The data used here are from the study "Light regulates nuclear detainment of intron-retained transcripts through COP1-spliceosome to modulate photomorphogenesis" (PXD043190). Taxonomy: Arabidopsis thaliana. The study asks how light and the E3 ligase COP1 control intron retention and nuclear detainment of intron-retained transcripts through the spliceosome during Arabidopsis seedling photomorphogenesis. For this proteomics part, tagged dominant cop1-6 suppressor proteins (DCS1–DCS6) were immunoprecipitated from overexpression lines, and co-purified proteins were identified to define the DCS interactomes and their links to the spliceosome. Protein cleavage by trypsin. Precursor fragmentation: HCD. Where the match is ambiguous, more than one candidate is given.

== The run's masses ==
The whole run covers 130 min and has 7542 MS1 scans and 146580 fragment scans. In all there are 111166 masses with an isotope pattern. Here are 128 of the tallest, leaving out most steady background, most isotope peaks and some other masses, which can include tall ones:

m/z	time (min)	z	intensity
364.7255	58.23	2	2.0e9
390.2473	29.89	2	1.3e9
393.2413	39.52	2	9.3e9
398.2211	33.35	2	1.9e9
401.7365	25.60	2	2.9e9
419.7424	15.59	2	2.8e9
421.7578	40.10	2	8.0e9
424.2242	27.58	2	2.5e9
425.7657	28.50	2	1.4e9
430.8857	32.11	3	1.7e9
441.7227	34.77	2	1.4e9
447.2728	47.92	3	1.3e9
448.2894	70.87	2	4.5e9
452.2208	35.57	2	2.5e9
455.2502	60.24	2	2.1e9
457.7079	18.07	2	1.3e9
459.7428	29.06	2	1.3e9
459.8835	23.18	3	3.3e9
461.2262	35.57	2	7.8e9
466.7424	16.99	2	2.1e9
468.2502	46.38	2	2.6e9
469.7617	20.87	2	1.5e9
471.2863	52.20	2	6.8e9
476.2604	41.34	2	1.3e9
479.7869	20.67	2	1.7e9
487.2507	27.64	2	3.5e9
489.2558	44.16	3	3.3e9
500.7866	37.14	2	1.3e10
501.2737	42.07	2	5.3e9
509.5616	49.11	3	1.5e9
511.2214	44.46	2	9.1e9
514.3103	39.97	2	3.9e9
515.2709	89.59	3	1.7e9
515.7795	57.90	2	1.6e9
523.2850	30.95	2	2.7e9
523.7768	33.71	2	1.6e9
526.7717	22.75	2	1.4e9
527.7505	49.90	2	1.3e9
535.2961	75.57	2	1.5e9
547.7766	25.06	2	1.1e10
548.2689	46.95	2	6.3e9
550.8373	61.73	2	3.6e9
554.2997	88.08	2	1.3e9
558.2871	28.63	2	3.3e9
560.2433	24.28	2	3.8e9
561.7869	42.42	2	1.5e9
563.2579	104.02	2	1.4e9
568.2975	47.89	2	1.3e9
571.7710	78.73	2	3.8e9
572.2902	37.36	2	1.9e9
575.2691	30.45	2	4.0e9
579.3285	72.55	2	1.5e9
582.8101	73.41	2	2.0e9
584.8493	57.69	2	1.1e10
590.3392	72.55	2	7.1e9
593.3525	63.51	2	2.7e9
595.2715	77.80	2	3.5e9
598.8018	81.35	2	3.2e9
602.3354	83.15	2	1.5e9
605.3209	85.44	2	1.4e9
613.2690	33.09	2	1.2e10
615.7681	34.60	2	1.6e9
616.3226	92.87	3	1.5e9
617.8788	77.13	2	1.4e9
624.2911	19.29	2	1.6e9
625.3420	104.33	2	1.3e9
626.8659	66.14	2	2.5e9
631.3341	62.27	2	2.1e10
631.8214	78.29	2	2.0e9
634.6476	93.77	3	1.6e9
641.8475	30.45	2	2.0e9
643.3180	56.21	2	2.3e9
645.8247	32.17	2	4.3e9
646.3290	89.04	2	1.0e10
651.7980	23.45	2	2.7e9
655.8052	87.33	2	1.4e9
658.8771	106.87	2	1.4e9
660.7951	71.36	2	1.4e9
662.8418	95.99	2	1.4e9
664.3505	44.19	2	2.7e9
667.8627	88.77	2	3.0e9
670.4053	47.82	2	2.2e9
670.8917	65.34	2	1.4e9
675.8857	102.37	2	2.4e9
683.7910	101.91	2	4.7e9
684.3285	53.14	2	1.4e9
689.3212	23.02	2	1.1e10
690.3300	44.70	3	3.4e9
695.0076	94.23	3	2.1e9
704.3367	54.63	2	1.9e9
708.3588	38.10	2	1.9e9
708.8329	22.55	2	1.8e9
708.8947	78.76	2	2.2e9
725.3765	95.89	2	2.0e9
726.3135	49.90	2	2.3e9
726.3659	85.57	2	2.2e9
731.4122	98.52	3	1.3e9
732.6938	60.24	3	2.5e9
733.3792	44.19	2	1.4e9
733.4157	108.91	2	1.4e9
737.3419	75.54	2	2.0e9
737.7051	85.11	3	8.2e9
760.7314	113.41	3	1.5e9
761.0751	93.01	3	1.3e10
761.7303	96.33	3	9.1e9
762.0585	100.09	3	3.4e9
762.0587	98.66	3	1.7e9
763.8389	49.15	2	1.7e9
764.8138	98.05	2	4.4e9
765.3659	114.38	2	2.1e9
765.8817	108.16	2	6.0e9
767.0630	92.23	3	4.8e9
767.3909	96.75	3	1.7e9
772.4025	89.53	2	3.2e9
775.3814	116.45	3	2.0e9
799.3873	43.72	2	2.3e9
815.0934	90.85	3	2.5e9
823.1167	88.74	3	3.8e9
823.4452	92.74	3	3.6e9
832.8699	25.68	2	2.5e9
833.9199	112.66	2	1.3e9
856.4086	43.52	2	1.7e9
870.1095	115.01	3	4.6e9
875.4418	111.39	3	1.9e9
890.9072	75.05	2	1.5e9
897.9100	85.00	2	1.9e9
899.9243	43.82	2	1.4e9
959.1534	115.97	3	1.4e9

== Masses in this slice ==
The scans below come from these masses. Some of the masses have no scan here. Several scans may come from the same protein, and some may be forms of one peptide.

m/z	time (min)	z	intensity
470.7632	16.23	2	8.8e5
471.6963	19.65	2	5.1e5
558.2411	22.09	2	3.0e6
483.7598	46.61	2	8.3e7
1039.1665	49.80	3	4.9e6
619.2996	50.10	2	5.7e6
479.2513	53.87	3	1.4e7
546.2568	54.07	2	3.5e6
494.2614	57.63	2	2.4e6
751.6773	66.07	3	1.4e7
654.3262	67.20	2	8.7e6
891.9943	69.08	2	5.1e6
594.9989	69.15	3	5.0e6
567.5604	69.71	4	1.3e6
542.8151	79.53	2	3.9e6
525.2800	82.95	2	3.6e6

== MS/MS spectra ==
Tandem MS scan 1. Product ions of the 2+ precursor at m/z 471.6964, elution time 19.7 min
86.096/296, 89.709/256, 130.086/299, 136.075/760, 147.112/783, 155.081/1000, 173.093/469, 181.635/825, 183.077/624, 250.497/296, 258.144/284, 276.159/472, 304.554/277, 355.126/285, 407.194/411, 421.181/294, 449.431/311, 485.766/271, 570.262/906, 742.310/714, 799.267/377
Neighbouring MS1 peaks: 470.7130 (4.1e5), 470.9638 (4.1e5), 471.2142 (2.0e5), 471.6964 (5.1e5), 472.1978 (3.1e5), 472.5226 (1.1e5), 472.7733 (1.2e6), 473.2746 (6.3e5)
Marked peaks: 130.086 (y1-17), 136.075 (immonium Y), 147.112 (y1), 173.093 (a2), 183.077 (b2-18), 258.144 (y2-18), 276.159 (y2), 355.126 (b4-18), 407.194 (y3), 570.262 (y4), 742.310 (y6)
ID: EAGDYMEK
Probability: 95%
Protein: Dimethylallyl, adenosine tRNA methylthiotransferase (At1g62780, Q8VY70)

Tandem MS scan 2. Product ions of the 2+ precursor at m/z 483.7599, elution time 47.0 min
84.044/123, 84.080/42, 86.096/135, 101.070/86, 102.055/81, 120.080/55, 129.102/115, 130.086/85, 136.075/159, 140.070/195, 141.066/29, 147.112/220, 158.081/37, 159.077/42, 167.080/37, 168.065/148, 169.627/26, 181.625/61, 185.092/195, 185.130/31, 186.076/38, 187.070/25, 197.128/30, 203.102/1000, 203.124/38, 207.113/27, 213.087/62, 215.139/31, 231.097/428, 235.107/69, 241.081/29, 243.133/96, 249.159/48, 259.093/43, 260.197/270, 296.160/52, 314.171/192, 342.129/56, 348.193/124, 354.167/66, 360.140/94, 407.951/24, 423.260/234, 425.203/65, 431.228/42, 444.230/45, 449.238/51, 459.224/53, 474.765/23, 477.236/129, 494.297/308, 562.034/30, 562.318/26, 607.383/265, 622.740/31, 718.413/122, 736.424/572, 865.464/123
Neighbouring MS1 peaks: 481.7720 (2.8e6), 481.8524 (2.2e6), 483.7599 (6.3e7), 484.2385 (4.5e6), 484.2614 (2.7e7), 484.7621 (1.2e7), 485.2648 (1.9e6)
Marked peaks: 84.044 (immonium E-18), 84.080 (immonium K-17), 86.096 (immonium L/I), 102.055 (immonium E), 120.080 (immonium F), 129.102 (y1-18), 130.086 (y1-17), 147.112 (y1), 203.102 (a2), 207.113 (internal SF-28), 213.087 (b2-18), 215.139 (internal EL-28), 231.097 (b2), 235.107 (internal SF), 241.081 (internal EE-18), 243.133 (internal EL), 259.093 (internal EE), 260.197 (y2), 342.129 (b3-18), 348.193 (internal LSF), 360.140 (b3), 477.236 (internal ELSF), 494.297 (y4), 607.383 (y5), 718.413 (y6-18), 736.424 (y6), 865.464 (y7)
ID: TEELSFIK
Probability: 65%
Alternatives: TELESFIK (10%)

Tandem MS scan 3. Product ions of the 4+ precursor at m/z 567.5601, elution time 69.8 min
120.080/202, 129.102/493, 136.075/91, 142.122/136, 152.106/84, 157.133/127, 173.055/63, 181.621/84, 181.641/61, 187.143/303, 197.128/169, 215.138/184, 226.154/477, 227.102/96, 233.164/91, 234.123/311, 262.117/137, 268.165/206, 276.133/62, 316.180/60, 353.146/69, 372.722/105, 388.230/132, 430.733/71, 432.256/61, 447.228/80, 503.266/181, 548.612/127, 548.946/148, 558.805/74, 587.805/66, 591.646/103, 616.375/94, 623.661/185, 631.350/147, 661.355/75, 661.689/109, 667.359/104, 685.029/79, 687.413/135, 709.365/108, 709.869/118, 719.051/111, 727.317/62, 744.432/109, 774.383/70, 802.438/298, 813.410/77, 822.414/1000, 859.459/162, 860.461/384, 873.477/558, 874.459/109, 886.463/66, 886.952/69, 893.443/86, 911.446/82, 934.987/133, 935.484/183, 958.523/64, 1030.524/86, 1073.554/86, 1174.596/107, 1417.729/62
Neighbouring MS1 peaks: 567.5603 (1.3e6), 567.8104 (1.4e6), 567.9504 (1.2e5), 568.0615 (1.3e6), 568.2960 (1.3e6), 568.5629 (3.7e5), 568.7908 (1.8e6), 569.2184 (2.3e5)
Marked peaks: 187.143 (a2), 197.128 (b2-18), 215.138 (b2), 226.154 (internal PK), 227.102 (internal PE), 268.165 (b3-18), 316.180 (y5(2+)), 372.722 (y6(2+)), 388.230 (y3), 548.612 (y15(3+)), 548.946 (y15(3+) M+1), 587.805 (y10(2+)), 623.661 (y17(3+)), 631.350 (y5), 661.355 (y18(3+)), 661.689 (y18(3+) M+1), 685.029 (y19(3+)), 709.365 (y13(2+)), 709.869 (y13(2+) M+1), 744.432 (y6), 813.410 (y15-18(2+)), 822.414 (y15(2+)), 859.459 (y7), 886.463 (y16(2+)), 934.987 (y17(2+)), 935.484 (y17(2+) M+1), 958.523 (y8), 1073.554 (y9), 1174.596 (y10), 1417.729 (y13)
ID: LTAIPKPEGSVTDVDLKDVNR
Probability: 99%
Protein: Probable desiccation-related protein LEA14 (LEA14, O03983)

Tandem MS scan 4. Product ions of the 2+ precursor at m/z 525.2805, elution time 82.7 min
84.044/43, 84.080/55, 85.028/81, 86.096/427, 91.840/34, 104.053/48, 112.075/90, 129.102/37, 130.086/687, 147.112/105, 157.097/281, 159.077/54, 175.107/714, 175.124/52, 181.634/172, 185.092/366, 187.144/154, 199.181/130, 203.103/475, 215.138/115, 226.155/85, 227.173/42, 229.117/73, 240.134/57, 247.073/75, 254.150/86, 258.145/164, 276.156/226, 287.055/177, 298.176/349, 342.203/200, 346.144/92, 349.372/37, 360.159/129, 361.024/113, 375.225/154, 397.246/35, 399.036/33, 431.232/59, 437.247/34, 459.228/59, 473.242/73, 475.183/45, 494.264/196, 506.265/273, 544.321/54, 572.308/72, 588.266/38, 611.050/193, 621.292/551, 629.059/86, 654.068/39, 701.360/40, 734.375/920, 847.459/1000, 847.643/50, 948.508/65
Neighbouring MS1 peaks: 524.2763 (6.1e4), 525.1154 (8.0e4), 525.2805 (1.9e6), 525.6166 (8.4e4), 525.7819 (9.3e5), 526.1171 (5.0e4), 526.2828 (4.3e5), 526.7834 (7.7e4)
Marked peaks: 84.044 (immonium E-18), 84.080 (immonium K-17), 86.096 (immonium L/I), 104.053 (immonium M), 129.102 (y1-18), 130.086 (y1-17), 147.112 (y1), 175.107 (a2), 185.092 (b2-18), 187.144 (internal TL-28), 203.103 (b2), 215.138 (internal TL), 229.117 (internal LD), 247.073 (internal DM), 258.145 (y2-18), 276.156 (y2), 298.176 (b3-18), 342.203 (internal LLD), 346.144 (internal DMV), 360.159 (internal LDM), 375.225 (y3), 459.228 (internal LDMV), 473.242 (internal LLDM), 475.183 (internal DMVE), 506.265 (y4), 621.292 (y5), 734.375 (y6), 847.459 (y7), 948.508 (y8)
ID: TTLLDMVEK
Probability: 99%
Protein: Dimethylallyl, adenosine tRNA methylthiotransferase (At1g62780, Q8VY70)

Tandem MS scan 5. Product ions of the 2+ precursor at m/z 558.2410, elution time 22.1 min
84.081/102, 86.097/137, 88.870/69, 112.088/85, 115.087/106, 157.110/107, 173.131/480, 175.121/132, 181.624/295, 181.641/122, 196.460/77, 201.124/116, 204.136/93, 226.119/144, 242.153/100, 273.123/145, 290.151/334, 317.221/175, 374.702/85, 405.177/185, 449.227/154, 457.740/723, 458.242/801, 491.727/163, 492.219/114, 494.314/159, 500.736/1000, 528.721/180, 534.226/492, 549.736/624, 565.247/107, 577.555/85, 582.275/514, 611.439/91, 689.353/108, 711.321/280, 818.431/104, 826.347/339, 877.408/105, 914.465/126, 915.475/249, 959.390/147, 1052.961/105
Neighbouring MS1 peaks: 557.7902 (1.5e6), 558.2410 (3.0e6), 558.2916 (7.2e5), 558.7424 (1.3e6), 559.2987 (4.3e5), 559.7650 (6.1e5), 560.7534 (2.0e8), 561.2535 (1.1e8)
Marked peaks: 112.088 (immonium R-17), 273.123 (y2-17), 290.151 (y2), 405.177 (y3), 491.727 (b7(2+)), 534.226 (y4), 549.736 (precursor-17(2+)), 565.247 (b4-17), 582.275 (b4), 711.321 (b5), 826.347 (b6), 959.390 (y7)
ID: RYFDEDRD
Probability: 99%
Protein: Excitatory amino acid transporter (At4g20150, Q94AL6)

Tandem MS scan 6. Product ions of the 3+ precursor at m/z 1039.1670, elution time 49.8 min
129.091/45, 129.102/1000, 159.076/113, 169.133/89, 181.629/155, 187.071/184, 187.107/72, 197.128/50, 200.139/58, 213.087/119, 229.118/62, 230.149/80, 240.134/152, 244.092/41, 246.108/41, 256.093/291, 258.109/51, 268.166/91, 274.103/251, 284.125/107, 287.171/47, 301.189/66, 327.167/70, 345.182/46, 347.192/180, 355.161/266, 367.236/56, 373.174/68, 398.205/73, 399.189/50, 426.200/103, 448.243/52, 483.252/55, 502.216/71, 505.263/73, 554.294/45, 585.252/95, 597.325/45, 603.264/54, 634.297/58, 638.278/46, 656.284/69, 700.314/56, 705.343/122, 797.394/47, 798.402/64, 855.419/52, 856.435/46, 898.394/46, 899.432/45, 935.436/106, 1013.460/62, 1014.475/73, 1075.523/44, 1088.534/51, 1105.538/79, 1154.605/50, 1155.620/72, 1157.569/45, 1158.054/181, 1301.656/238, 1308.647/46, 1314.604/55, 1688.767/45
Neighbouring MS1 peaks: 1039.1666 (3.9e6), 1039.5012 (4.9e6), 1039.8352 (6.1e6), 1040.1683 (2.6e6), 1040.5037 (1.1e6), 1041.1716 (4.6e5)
Marked peaks: 159.076 (a2), 169.133 (internal PV-28), 187.071 (b2), 187.107 (internal SV), 197.128 (internal PV), 200.139 (internal AK), 213.087 (internal PD), 229.118 (internal VE), 230.149 (internal TK), 244.092 (internal GEG), 246.108 (a3), 256.093 (b3-18), 258.109 (internal DAA), 268.166 (internal PVA), 274.103 (b3), 284.125 (internal PDA), 287.171 (internal GTK), 301.189 (internal TAK), 347.192 (y3), 355.161 (b4-18), 367.236 (internal PVAV), 373.174 (b4), 426.200 (internal PDAAA), 448.243 (y4), 502.216 (b5), 505.263 (y5), 585.252 (b6-18), 597.325 (internal PVAVTE), 603.264 (b6), 634.297 (y6), 656.284 (b7-18), 705.343 (y7), 899.432 (b9), 935.436 (y9), 1014.475 (b10), 1105.538 (y11), 1157.569 (y24(2+)), 1301.656 (y13), 1314.604 (b14)
ID: DASVETAKPDAAASGEGEKPVAVTEAEGTKAE
Probability: 99%
Protein: Clathrin light chain 1 (At2g20760, Q9SKU1)

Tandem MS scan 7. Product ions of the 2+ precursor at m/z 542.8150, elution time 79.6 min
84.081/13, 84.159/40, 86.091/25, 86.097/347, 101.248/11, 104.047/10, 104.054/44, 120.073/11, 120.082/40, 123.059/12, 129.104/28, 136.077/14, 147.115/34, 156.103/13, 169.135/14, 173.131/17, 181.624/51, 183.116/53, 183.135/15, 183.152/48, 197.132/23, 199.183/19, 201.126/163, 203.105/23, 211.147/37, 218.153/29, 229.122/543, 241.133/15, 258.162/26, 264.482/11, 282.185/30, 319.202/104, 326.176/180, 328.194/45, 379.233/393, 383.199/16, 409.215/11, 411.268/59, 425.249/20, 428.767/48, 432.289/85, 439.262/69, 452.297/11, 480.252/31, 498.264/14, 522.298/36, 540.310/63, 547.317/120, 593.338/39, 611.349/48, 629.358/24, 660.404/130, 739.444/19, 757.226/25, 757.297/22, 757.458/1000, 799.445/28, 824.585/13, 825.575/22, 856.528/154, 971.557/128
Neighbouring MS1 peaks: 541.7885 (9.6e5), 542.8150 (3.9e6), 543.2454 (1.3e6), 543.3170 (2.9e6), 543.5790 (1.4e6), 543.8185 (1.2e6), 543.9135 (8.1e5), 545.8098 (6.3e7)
Marked peaks: 84.081 (immonium K-17), 86.097 (immonium L/I), 129.104 (y1-18), 147.115 (y1), 169.135 (internal VP-28), 183.152 (internal PL-28), 197.132 (internal VP), 201.126 (a2), 211.147 (internal PL), 218.153 (y2), 229.122 (b2), 319.202 (y3), 326.176 (internal PLD), 328.194 (b3), 379.233 (y7(2+)), 425.249 (b4), 428.767 (y8(2+)), 432.289 (y4), 439.262 (internal PLDI), 540.310 (internal PLDIT), 547.317 (y5), 611.349 (internal PLDITA), 660.404 (y6), 739.444 (y7-18), 757.458 (y7), 856.528 (y8), 971.557 (y9)
ID: IDVPLDITAK
Probability: 99%
Protein: Probable inactive shikimate kinase like 1, chloroplastic (SKL1, Q9LW20)

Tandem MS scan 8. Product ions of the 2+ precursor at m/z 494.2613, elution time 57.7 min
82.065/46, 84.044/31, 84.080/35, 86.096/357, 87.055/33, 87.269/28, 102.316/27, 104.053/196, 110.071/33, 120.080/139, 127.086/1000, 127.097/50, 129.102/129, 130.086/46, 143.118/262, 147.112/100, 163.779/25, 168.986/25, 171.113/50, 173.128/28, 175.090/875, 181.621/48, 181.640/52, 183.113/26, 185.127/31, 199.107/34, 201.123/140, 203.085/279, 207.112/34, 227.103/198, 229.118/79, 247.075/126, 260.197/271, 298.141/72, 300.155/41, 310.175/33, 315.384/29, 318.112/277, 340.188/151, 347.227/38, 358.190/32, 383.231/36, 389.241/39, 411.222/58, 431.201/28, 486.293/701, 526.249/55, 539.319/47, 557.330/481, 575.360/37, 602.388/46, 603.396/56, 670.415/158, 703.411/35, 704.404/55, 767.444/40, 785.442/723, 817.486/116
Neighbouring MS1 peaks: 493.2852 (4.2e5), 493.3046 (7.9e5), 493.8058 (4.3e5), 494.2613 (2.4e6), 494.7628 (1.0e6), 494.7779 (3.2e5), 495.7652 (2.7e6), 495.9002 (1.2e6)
Marked peaks: 84.044 (immonium E-18), 84.080 (immonium K-17), 86.096 (immonium L/I), 104.053 (immonium M), 129.102 (y1-18), 130.086 (y1-17), 147.112 (y1), 175.090 (a2), 185.127 (internal IA), 199.107 (internal PE-28), 201.123 (internal DI-28), 203.085 (b2), 227.103 (internal PE), 229.118 (internal DI), 247.075 (internal MD), 260.197 (y2), 298.141 (internal APE), 300.155 (internal DIA), 318.112 (b3), 340.188 (internal PEL), 389.241 (y3), 411.222 (internal IAPE), 431.201 (b4), 486.293 (y4), 539.319 (y5-18), 557.330 (y5), 670.415 (y6), 785.442 (y7)
ID: AMDIAPELK
Probability: 99%
Protein: Probable inactive shikimate kinase like 1, chloroplastic (SKL1, Q9LW20)

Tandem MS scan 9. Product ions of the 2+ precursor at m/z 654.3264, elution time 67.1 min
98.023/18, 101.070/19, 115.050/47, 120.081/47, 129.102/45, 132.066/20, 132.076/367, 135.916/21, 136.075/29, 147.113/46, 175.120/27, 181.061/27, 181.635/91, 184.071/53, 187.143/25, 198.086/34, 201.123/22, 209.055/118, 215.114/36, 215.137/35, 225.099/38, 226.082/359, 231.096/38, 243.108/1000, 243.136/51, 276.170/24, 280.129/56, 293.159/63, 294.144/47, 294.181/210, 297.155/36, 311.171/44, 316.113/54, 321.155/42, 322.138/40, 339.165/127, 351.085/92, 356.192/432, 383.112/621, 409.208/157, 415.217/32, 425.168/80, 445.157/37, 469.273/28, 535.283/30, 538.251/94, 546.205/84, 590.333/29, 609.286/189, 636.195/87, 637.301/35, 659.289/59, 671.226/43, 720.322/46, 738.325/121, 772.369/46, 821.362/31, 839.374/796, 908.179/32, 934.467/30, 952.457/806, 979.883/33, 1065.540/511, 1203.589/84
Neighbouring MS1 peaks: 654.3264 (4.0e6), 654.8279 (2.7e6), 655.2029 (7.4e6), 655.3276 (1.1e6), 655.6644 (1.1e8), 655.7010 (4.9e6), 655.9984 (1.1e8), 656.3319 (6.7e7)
Marked peaks: 101.070 (immonium Q), 120.081 (immonium F), 129.102 (y1-18), 147.113 (y1), 187.143 (internal IT-28), 215.114 (a2), 215.137 (internal IT), 225.099 (b2-18), 226.082 (b2-17), 231.096 (internal TE), 243.108 (b2), 276.170 (y2-18), 294.181 (y2), 316.113 (internal AED), 339.165 (b3-17), 356.192 (b3), 409.208 (y3), 415.217 (internal ITEA), 445.157 (internal EAED), 469.273 (b4), 538.251 (y4), 609.286 (y5), 720.322 (y6-18), 738.325 (y6), 821.362 (y7-18), 839.374 (y7), 952.457 (y8), 1065.540 (y9)
ID: NQIITEAEDFK
Probability: 99%
Protein: Clathrin light chain 1 (At2g20760, Q9SKU1)

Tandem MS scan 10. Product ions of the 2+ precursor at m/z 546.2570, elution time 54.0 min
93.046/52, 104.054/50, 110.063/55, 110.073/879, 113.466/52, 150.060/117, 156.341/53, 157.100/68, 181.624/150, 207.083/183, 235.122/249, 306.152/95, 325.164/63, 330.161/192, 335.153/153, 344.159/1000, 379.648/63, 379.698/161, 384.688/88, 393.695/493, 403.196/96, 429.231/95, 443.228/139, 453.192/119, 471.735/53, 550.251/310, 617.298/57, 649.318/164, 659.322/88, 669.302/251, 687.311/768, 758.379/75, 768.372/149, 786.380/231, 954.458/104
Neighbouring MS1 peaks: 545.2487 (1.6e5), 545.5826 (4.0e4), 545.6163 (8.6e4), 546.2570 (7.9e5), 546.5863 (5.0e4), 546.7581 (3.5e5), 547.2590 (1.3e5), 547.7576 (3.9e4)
Marked peaks: 104.054 (immonium M), 110.073 (immonium H), 150.060 (y1), 157.100 (internal VG), 207.083 (y2), 235.122 (b2), 306.152 (y3), 335.153 (b5-18(2+)), 344.159 (b5(2+)), 384.688 (b6-18(2+)), 393.695 (b6(2+)), 403.196 (b3-18), 443.228 (b7(2+)), 453.192 (internal WEH), 471.735 (b8(2+)), 550.251 (b4), 649.318 (internal PWEHV), 669.302 (b5-18), 687.311 (b5), 768.372 (b6-18), 786.380 (b6), 954.458 (y8)
ID: HPWEHVVGM
Probability: 99%
Protein: Excitatory amino acid transporter (At4g20150, Q94AL6)

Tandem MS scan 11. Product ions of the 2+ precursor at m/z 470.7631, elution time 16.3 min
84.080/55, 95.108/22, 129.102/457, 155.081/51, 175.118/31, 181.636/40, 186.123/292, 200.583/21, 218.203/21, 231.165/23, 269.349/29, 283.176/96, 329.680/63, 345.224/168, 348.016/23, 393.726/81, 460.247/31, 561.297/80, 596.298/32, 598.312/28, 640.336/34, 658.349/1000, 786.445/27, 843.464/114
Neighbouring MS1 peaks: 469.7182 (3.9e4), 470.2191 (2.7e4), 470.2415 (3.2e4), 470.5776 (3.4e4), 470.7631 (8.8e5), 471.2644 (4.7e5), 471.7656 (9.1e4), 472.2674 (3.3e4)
Marked peaks: 84.080 (immonium K-17), 155.081 (b2), 175.118 (y1), 186.123 (internal GK), 283.176 (b3), 329.680 (y6(2+)), 345.224 (y3), 393.726 (y7(2+)), 460.247 (y4), 561.297 (y5), 596.298 (b6), 640.336 (y6-18), 658.349 (y6), 786.445 (y7), 843.464 (y8)
ID: PGKPTDLGR
Probability: 99%
Protein: Clathrin light chain 1 (At2g20760, Q9SKU1)

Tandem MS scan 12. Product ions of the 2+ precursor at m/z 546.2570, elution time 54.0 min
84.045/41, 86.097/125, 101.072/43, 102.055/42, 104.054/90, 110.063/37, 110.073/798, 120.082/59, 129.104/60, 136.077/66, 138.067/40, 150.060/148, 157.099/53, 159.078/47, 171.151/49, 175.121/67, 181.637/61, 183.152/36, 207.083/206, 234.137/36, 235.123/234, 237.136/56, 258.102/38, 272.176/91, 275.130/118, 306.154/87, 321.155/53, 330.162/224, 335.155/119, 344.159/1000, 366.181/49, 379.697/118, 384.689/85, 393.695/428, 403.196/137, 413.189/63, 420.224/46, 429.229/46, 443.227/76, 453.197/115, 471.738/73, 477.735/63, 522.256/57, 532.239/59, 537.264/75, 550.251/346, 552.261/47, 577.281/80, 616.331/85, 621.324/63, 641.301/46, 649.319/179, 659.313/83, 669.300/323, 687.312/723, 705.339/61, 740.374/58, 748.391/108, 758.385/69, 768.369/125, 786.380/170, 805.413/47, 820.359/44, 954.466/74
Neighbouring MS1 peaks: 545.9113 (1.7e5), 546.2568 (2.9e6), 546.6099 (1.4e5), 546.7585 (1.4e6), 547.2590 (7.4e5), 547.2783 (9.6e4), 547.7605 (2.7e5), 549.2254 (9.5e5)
The same precursor as scan 10 and at about the same time. Recurring here: that scan's b6, b6(2+), b7(2+), b8(2+), y1, y2, y3 and y8.
Marked peaks: 84.045 (immonium E-18), 102.055 (immonium E), 104.054 (immonium M), 110.073 (immonium H), 129.104 (internal VG-28), 150.060 (y1), 157.099 (internal VG), 207.083 (y2), 235.123 (b2), 237.136 (internal HV), 306.154 (y3), 335.155 (b5-18(2+)), 344.159 (b5(2+)), 366.181 (internal EHV), 384.689 (b6-18(2+)), 393.695 (b6(2+)), 403.196 (b3-18), 413.189 (internal PWE), 443.227 (b7(2+)), 453.197 (internal WEH), 471.738 (b8(2+)), 477.735 (y8(2+)), 522.256 (a4), 532.239 (b4-18), 537.264 (precursor-18(2+)), 550.251 (b4), 552.261 (internal WEHV), 649.319 (internal PWEHV), 659.313 (a5), 669.300 (b5-18), 687.312 (b5), 748.391 (internal PWEHVV), 758.385 (a6), 768.369 (b6-18), 786.380 (b6), 954.466 (y8)
ID: HPWEHVVGM
Probability: 99%
Protein: Excitatory amino acid transporter (At4g20150, Q94AL6)

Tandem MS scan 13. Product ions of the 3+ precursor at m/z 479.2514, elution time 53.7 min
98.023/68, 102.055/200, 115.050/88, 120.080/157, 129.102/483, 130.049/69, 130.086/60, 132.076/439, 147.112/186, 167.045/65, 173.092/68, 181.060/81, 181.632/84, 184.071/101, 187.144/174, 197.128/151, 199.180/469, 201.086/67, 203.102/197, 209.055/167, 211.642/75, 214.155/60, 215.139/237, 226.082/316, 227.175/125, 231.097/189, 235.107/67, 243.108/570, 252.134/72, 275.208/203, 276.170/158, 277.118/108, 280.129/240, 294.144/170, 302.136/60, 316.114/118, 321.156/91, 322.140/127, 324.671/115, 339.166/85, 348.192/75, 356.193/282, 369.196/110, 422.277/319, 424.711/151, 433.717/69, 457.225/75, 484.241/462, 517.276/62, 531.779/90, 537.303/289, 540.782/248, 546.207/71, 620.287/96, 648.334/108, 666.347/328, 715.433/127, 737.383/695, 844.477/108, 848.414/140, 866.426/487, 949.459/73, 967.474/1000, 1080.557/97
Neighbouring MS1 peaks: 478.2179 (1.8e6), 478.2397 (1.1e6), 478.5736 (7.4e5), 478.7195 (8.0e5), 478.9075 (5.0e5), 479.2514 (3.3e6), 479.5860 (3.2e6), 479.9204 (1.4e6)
Relative to scan 9, the neutral mass is about 128.09 Da heavier. Shared peaks include that scan's b2, b3 and y1. Moved by the same mass: that scan's y2 to 422.277 (y3 here), y3 to 537.303 (y4 here), y4 to 666.347 (y5 here), y5 to 737.383 (y6 here), y6 to 866.426 (y7 here).
Marked peaks: 102.055 (immonium E), 120.080 (immonium F), 129.102 (y1-18), 130.086 (y1-17), 147.112 (y1), 173.092 (internal EA-28), 187.144 (internal IT-28), 197.128 (internal IT-18), 199.180 (internal II-28), 201.086 (internal EA), 203.102 (internal TE-28), 211.642 (y3(2+)), 215.139 (internal IT), 226.082 (b2-17), 227.175 (internal II), 231.097 (internal TE), 243.108 (b2), 275.208 (y2), 276.170 (internal FK), 302.136 (internal TEA), 316.114 (internal AED), 324.671 (y5-18(2+)), 339.166 (b3-17), 356.193 (b3), 369.196 (y6(2+)), 422.277 (y3), 424.711 (y7-18(2+)), 433.717 (y7(2+)), 484.241 (y8(2+)), 531.779 (y9-18(2+)), 537.303 (y4), 540.782 (y9(2+)), 648.334 (y5-18), 666.347 (y5), 737.383 (y6), 848.414 (y7-18), 866.426 (y7), 949.459 (y8-18), 967.474 (y8), 1080.557 (y9)
ID: NQIITEAEDFKK
Probability: 99%
Protein: Clathrin light chain 1 (At2g20760, Q9SKU1)

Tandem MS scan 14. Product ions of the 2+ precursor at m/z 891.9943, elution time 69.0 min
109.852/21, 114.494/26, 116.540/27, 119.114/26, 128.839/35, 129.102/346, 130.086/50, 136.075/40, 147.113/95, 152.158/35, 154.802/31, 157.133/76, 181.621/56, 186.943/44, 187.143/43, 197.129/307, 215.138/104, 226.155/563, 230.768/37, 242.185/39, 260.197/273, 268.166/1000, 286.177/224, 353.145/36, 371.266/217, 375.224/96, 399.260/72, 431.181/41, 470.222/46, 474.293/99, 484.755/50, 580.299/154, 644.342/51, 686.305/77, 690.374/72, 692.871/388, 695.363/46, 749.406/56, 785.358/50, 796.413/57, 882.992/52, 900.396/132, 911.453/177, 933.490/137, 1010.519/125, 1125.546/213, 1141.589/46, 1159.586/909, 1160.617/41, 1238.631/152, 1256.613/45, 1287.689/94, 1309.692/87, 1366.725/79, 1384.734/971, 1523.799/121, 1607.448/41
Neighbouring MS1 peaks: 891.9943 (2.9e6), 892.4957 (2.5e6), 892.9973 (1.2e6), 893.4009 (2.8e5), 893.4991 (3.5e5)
Compared with scan 3, the neutral mass is about 484.24 Da lighter. The peaks in common include that scan's b2. Shifted by that mass: scan 3's y5 to 147.113 (y1 here), y6 to 260.197 (y2 here), y7 to 375.224 (y3 here), y8 to 474.293 (y4 here), y10 to 690.374 (y6 here).
Marked peaks: 129.102 (y1-18), 130.086 (y1-17), 147.113 (y1), 187.143 (a2), 197.129 (b2-18), 215.138 (b2), 226.155 (internal PK), 242.185 (y2-18), 260.197 (y2), 268.166 (b3-18), 286.177 (b3), 371.266 (a4), 375.224 (y3), 399.260 (b4), 431.181 (internal TDVD), 470.222 (internal PEGSV), 474.293 (y4), 580.299 (y11(2+)), 644.342 (y12(2+)), 690.374 (y6), 692.871 (y13(2+)), 749.406 (y14(2+)), 882.992 (precursor-18(2+)), 933.490 (y9), 1159.586 (y11), 1287.689 (y12), 1309.692 (b13), 1366.725 (y13-18), 1384.734 (y13), 1523.799 (b15)
ID: LTAIPKPEGSVTDVDLK
Probability: 99%
Protein: Probable desiccation-related protein LEA14 (LEA14, O03983)

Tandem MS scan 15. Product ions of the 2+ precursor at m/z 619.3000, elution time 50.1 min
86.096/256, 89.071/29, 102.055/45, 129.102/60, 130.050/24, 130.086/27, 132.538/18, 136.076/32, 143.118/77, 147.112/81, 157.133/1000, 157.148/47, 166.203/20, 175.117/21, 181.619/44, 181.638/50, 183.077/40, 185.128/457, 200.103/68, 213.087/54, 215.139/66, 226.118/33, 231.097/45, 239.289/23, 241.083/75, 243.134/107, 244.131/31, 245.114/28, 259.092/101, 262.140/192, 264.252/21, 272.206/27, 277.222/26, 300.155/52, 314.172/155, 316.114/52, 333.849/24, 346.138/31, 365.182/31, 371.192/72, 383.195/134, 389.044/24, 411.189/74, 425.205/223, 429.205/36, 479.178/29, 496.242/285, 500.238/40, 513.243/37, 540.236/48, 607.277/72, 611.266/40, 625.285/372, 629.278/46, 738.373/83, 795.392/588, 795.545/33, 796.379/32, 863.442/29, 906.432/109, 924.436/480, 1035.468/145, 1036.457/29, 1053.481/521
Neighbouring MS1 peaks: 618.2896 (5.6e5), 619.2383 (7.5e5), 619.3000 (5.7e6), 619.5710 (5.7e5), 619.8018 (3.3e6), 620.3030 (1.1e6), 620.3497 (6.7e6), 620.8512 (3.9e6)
Marked peaks: 86.096 (immonium L/I), 102.055 (immonium E), 129.102 (y1-18), 130.086 (y1-17), 136.076 (immonium Y), 147.112 (y1), 157.133 (a2), 185.128 (b2), 215.139 (internal LE-28), 231.097 (internal EE-28), 241.083 (internal EE-18), 243.134 (internal LE), 244.131 (y2-18), 245.114 (y2-17), 259.092 (internal EE), 262.140 (y2), 300.155 (internal EGI), 314.172 (b3), 316.114 (internal EEG), 371.192 (internal GIEA), 425.205 (y3), 479.178 (internal EAYD), 496.242 (y4), 500.238 (b5), 607.277 (y5-18), 625.285 (y5), 738.373 (y6), 795.392 (y7), 906.432 (y8-18), 924.436 (y8), 1035.468 (y9-18), 1036.457 (y9-17), 1053.481 (y9)
ID: ALEEGIEAYDK
Probability: 99%
Protein: Dimethylallyl, adenosine tRNA methylthiotransferase (At1g62780, Q8VY70)

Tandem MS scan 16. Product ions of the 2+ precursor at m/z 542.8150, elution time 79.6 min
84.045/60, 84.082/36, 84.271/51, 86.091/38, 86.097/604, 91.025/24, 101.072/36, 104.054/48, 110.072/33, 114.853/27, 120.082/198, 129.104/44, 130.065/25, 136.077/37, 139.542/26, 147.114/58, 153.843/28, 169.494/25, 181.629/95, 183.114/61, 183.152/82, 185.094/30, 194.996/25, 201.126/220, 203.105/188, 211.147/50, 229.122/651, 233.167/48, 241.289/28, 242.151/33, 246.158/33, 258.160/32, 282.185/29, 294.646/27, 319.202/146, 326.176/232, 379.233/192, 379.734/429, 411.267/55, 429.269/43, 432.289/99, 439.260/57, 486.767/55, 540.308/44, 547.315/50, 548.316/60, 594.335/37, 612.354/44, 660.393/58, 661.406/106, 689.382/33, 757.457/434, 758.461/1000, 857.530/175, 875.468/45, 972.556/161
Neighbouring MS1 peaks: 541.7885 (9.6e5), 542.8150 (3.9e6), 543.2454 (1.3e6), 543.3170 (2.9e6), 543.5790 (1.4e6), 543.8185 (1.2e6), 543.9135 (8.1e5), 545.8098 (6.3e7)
Same precursor as scan 7 and at about the same time. The peaks in common include that scan's b2, y1, y3, y4, y5, y6, y7 and y7(2+).
Marked peaks: 84.082 (immonium K-17), 86.097 (immonium L/I), 129.104 (y1-18), 147.114 (y1), 201.126 (a2), 229.122 (b2), 319.202 (y3), 326.176 (internal PLD), 379.233 (y7(2+)), 432.289 (y4), 439.260 (internal PLDI), 540.308 (internal PLDIT), 547.315 (y5), 660.393 (y6), 757.457 (y7)
ID: IDVPLDITAK
Probability: 99%
Protein: Probable inactive shikimate kinase like 1, chloroplastic (SKL1, Q9LW20)

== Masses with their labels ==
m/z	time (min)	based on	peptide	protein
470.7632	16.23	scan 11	PGKPTDLGR	At2g20760
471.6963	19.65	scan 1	EAGDYMEK	Dimethylallyl, adenosine tRNA methylthiotransferase (Q8VY70)
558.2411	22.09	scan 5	RYFDEDRD	Excitatory amino acid transporter (Q94AL6)
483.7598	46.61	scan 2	TEELSFIK (uncertain)	-
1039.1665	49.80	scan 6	DASVETAKPDAAASGEGEKPVAVTEAEGTKAE	At2g20760
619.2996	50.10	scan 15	ALEEGIEAYDK	Dimethylallyl, adenosine tRNA methylthiotransferase (Q8VY70)
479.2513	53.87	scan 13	NQIITEAEDFKK	At2g20760
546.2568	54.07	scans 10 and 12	HPWEHVVGM	Excitatory amino acid transporter (Q94AL6)
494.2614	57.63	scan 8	AMDIAPELK	SKL1
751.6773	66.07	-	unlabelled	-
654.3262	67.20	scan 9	NQIITEAEDFK	At2g20760
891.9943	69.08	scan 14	LTAIPKPEGSVTDVDLK	LEA14
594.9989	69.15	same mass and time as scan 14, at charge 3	LTAIPKPEGSVTDVDLK	LEA14
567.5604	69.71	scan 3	LTAIPKPEGSVTDVDLKDVNR	LEA14
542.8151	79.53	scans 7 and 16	IDVPLDITAK	SKL1
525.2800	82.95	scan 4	TTLLDMVEK	Dimethylallyl, adenosine tRNA methylthiotransferase (Q8VY70)

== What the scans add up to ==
- Scans 1, 4 and 15: 3 peptides of Dimethylallyl, adenosine tRNA methylthiotransferase (At1g62780, Q8VY70). These scans cover residues 153-163, 186-194 and 219-226 of its 237 residues.
- Scans 3 and 14: 2 peptides of Probable desiccation-related protein LEA14 (LEA14, O03983). These scans cover residues 16-36 of its 151 residues.
- Scans 5, 10 and 12: 2 peptides of Excitatory amino acid transporter (At4g20150, Q94AL6). These scans cover residues 31-39 and 74-81 of its 81 residues.
- Scans 6, 9, 11 and 13: 4 peptides of Clathrin light chain 1 (At2g20760, Q9SKU1). These scans cover residues 134-145, 222-230 and 307-338 of its 338 residues.
- Scans 7, 8 and 16: 2 peptides of Probable inactive shikimate kinase like 1, chloroplastic (SKL1, Q9LW20). These scans cover residues 80-88 and 188-197 of its 280 residues.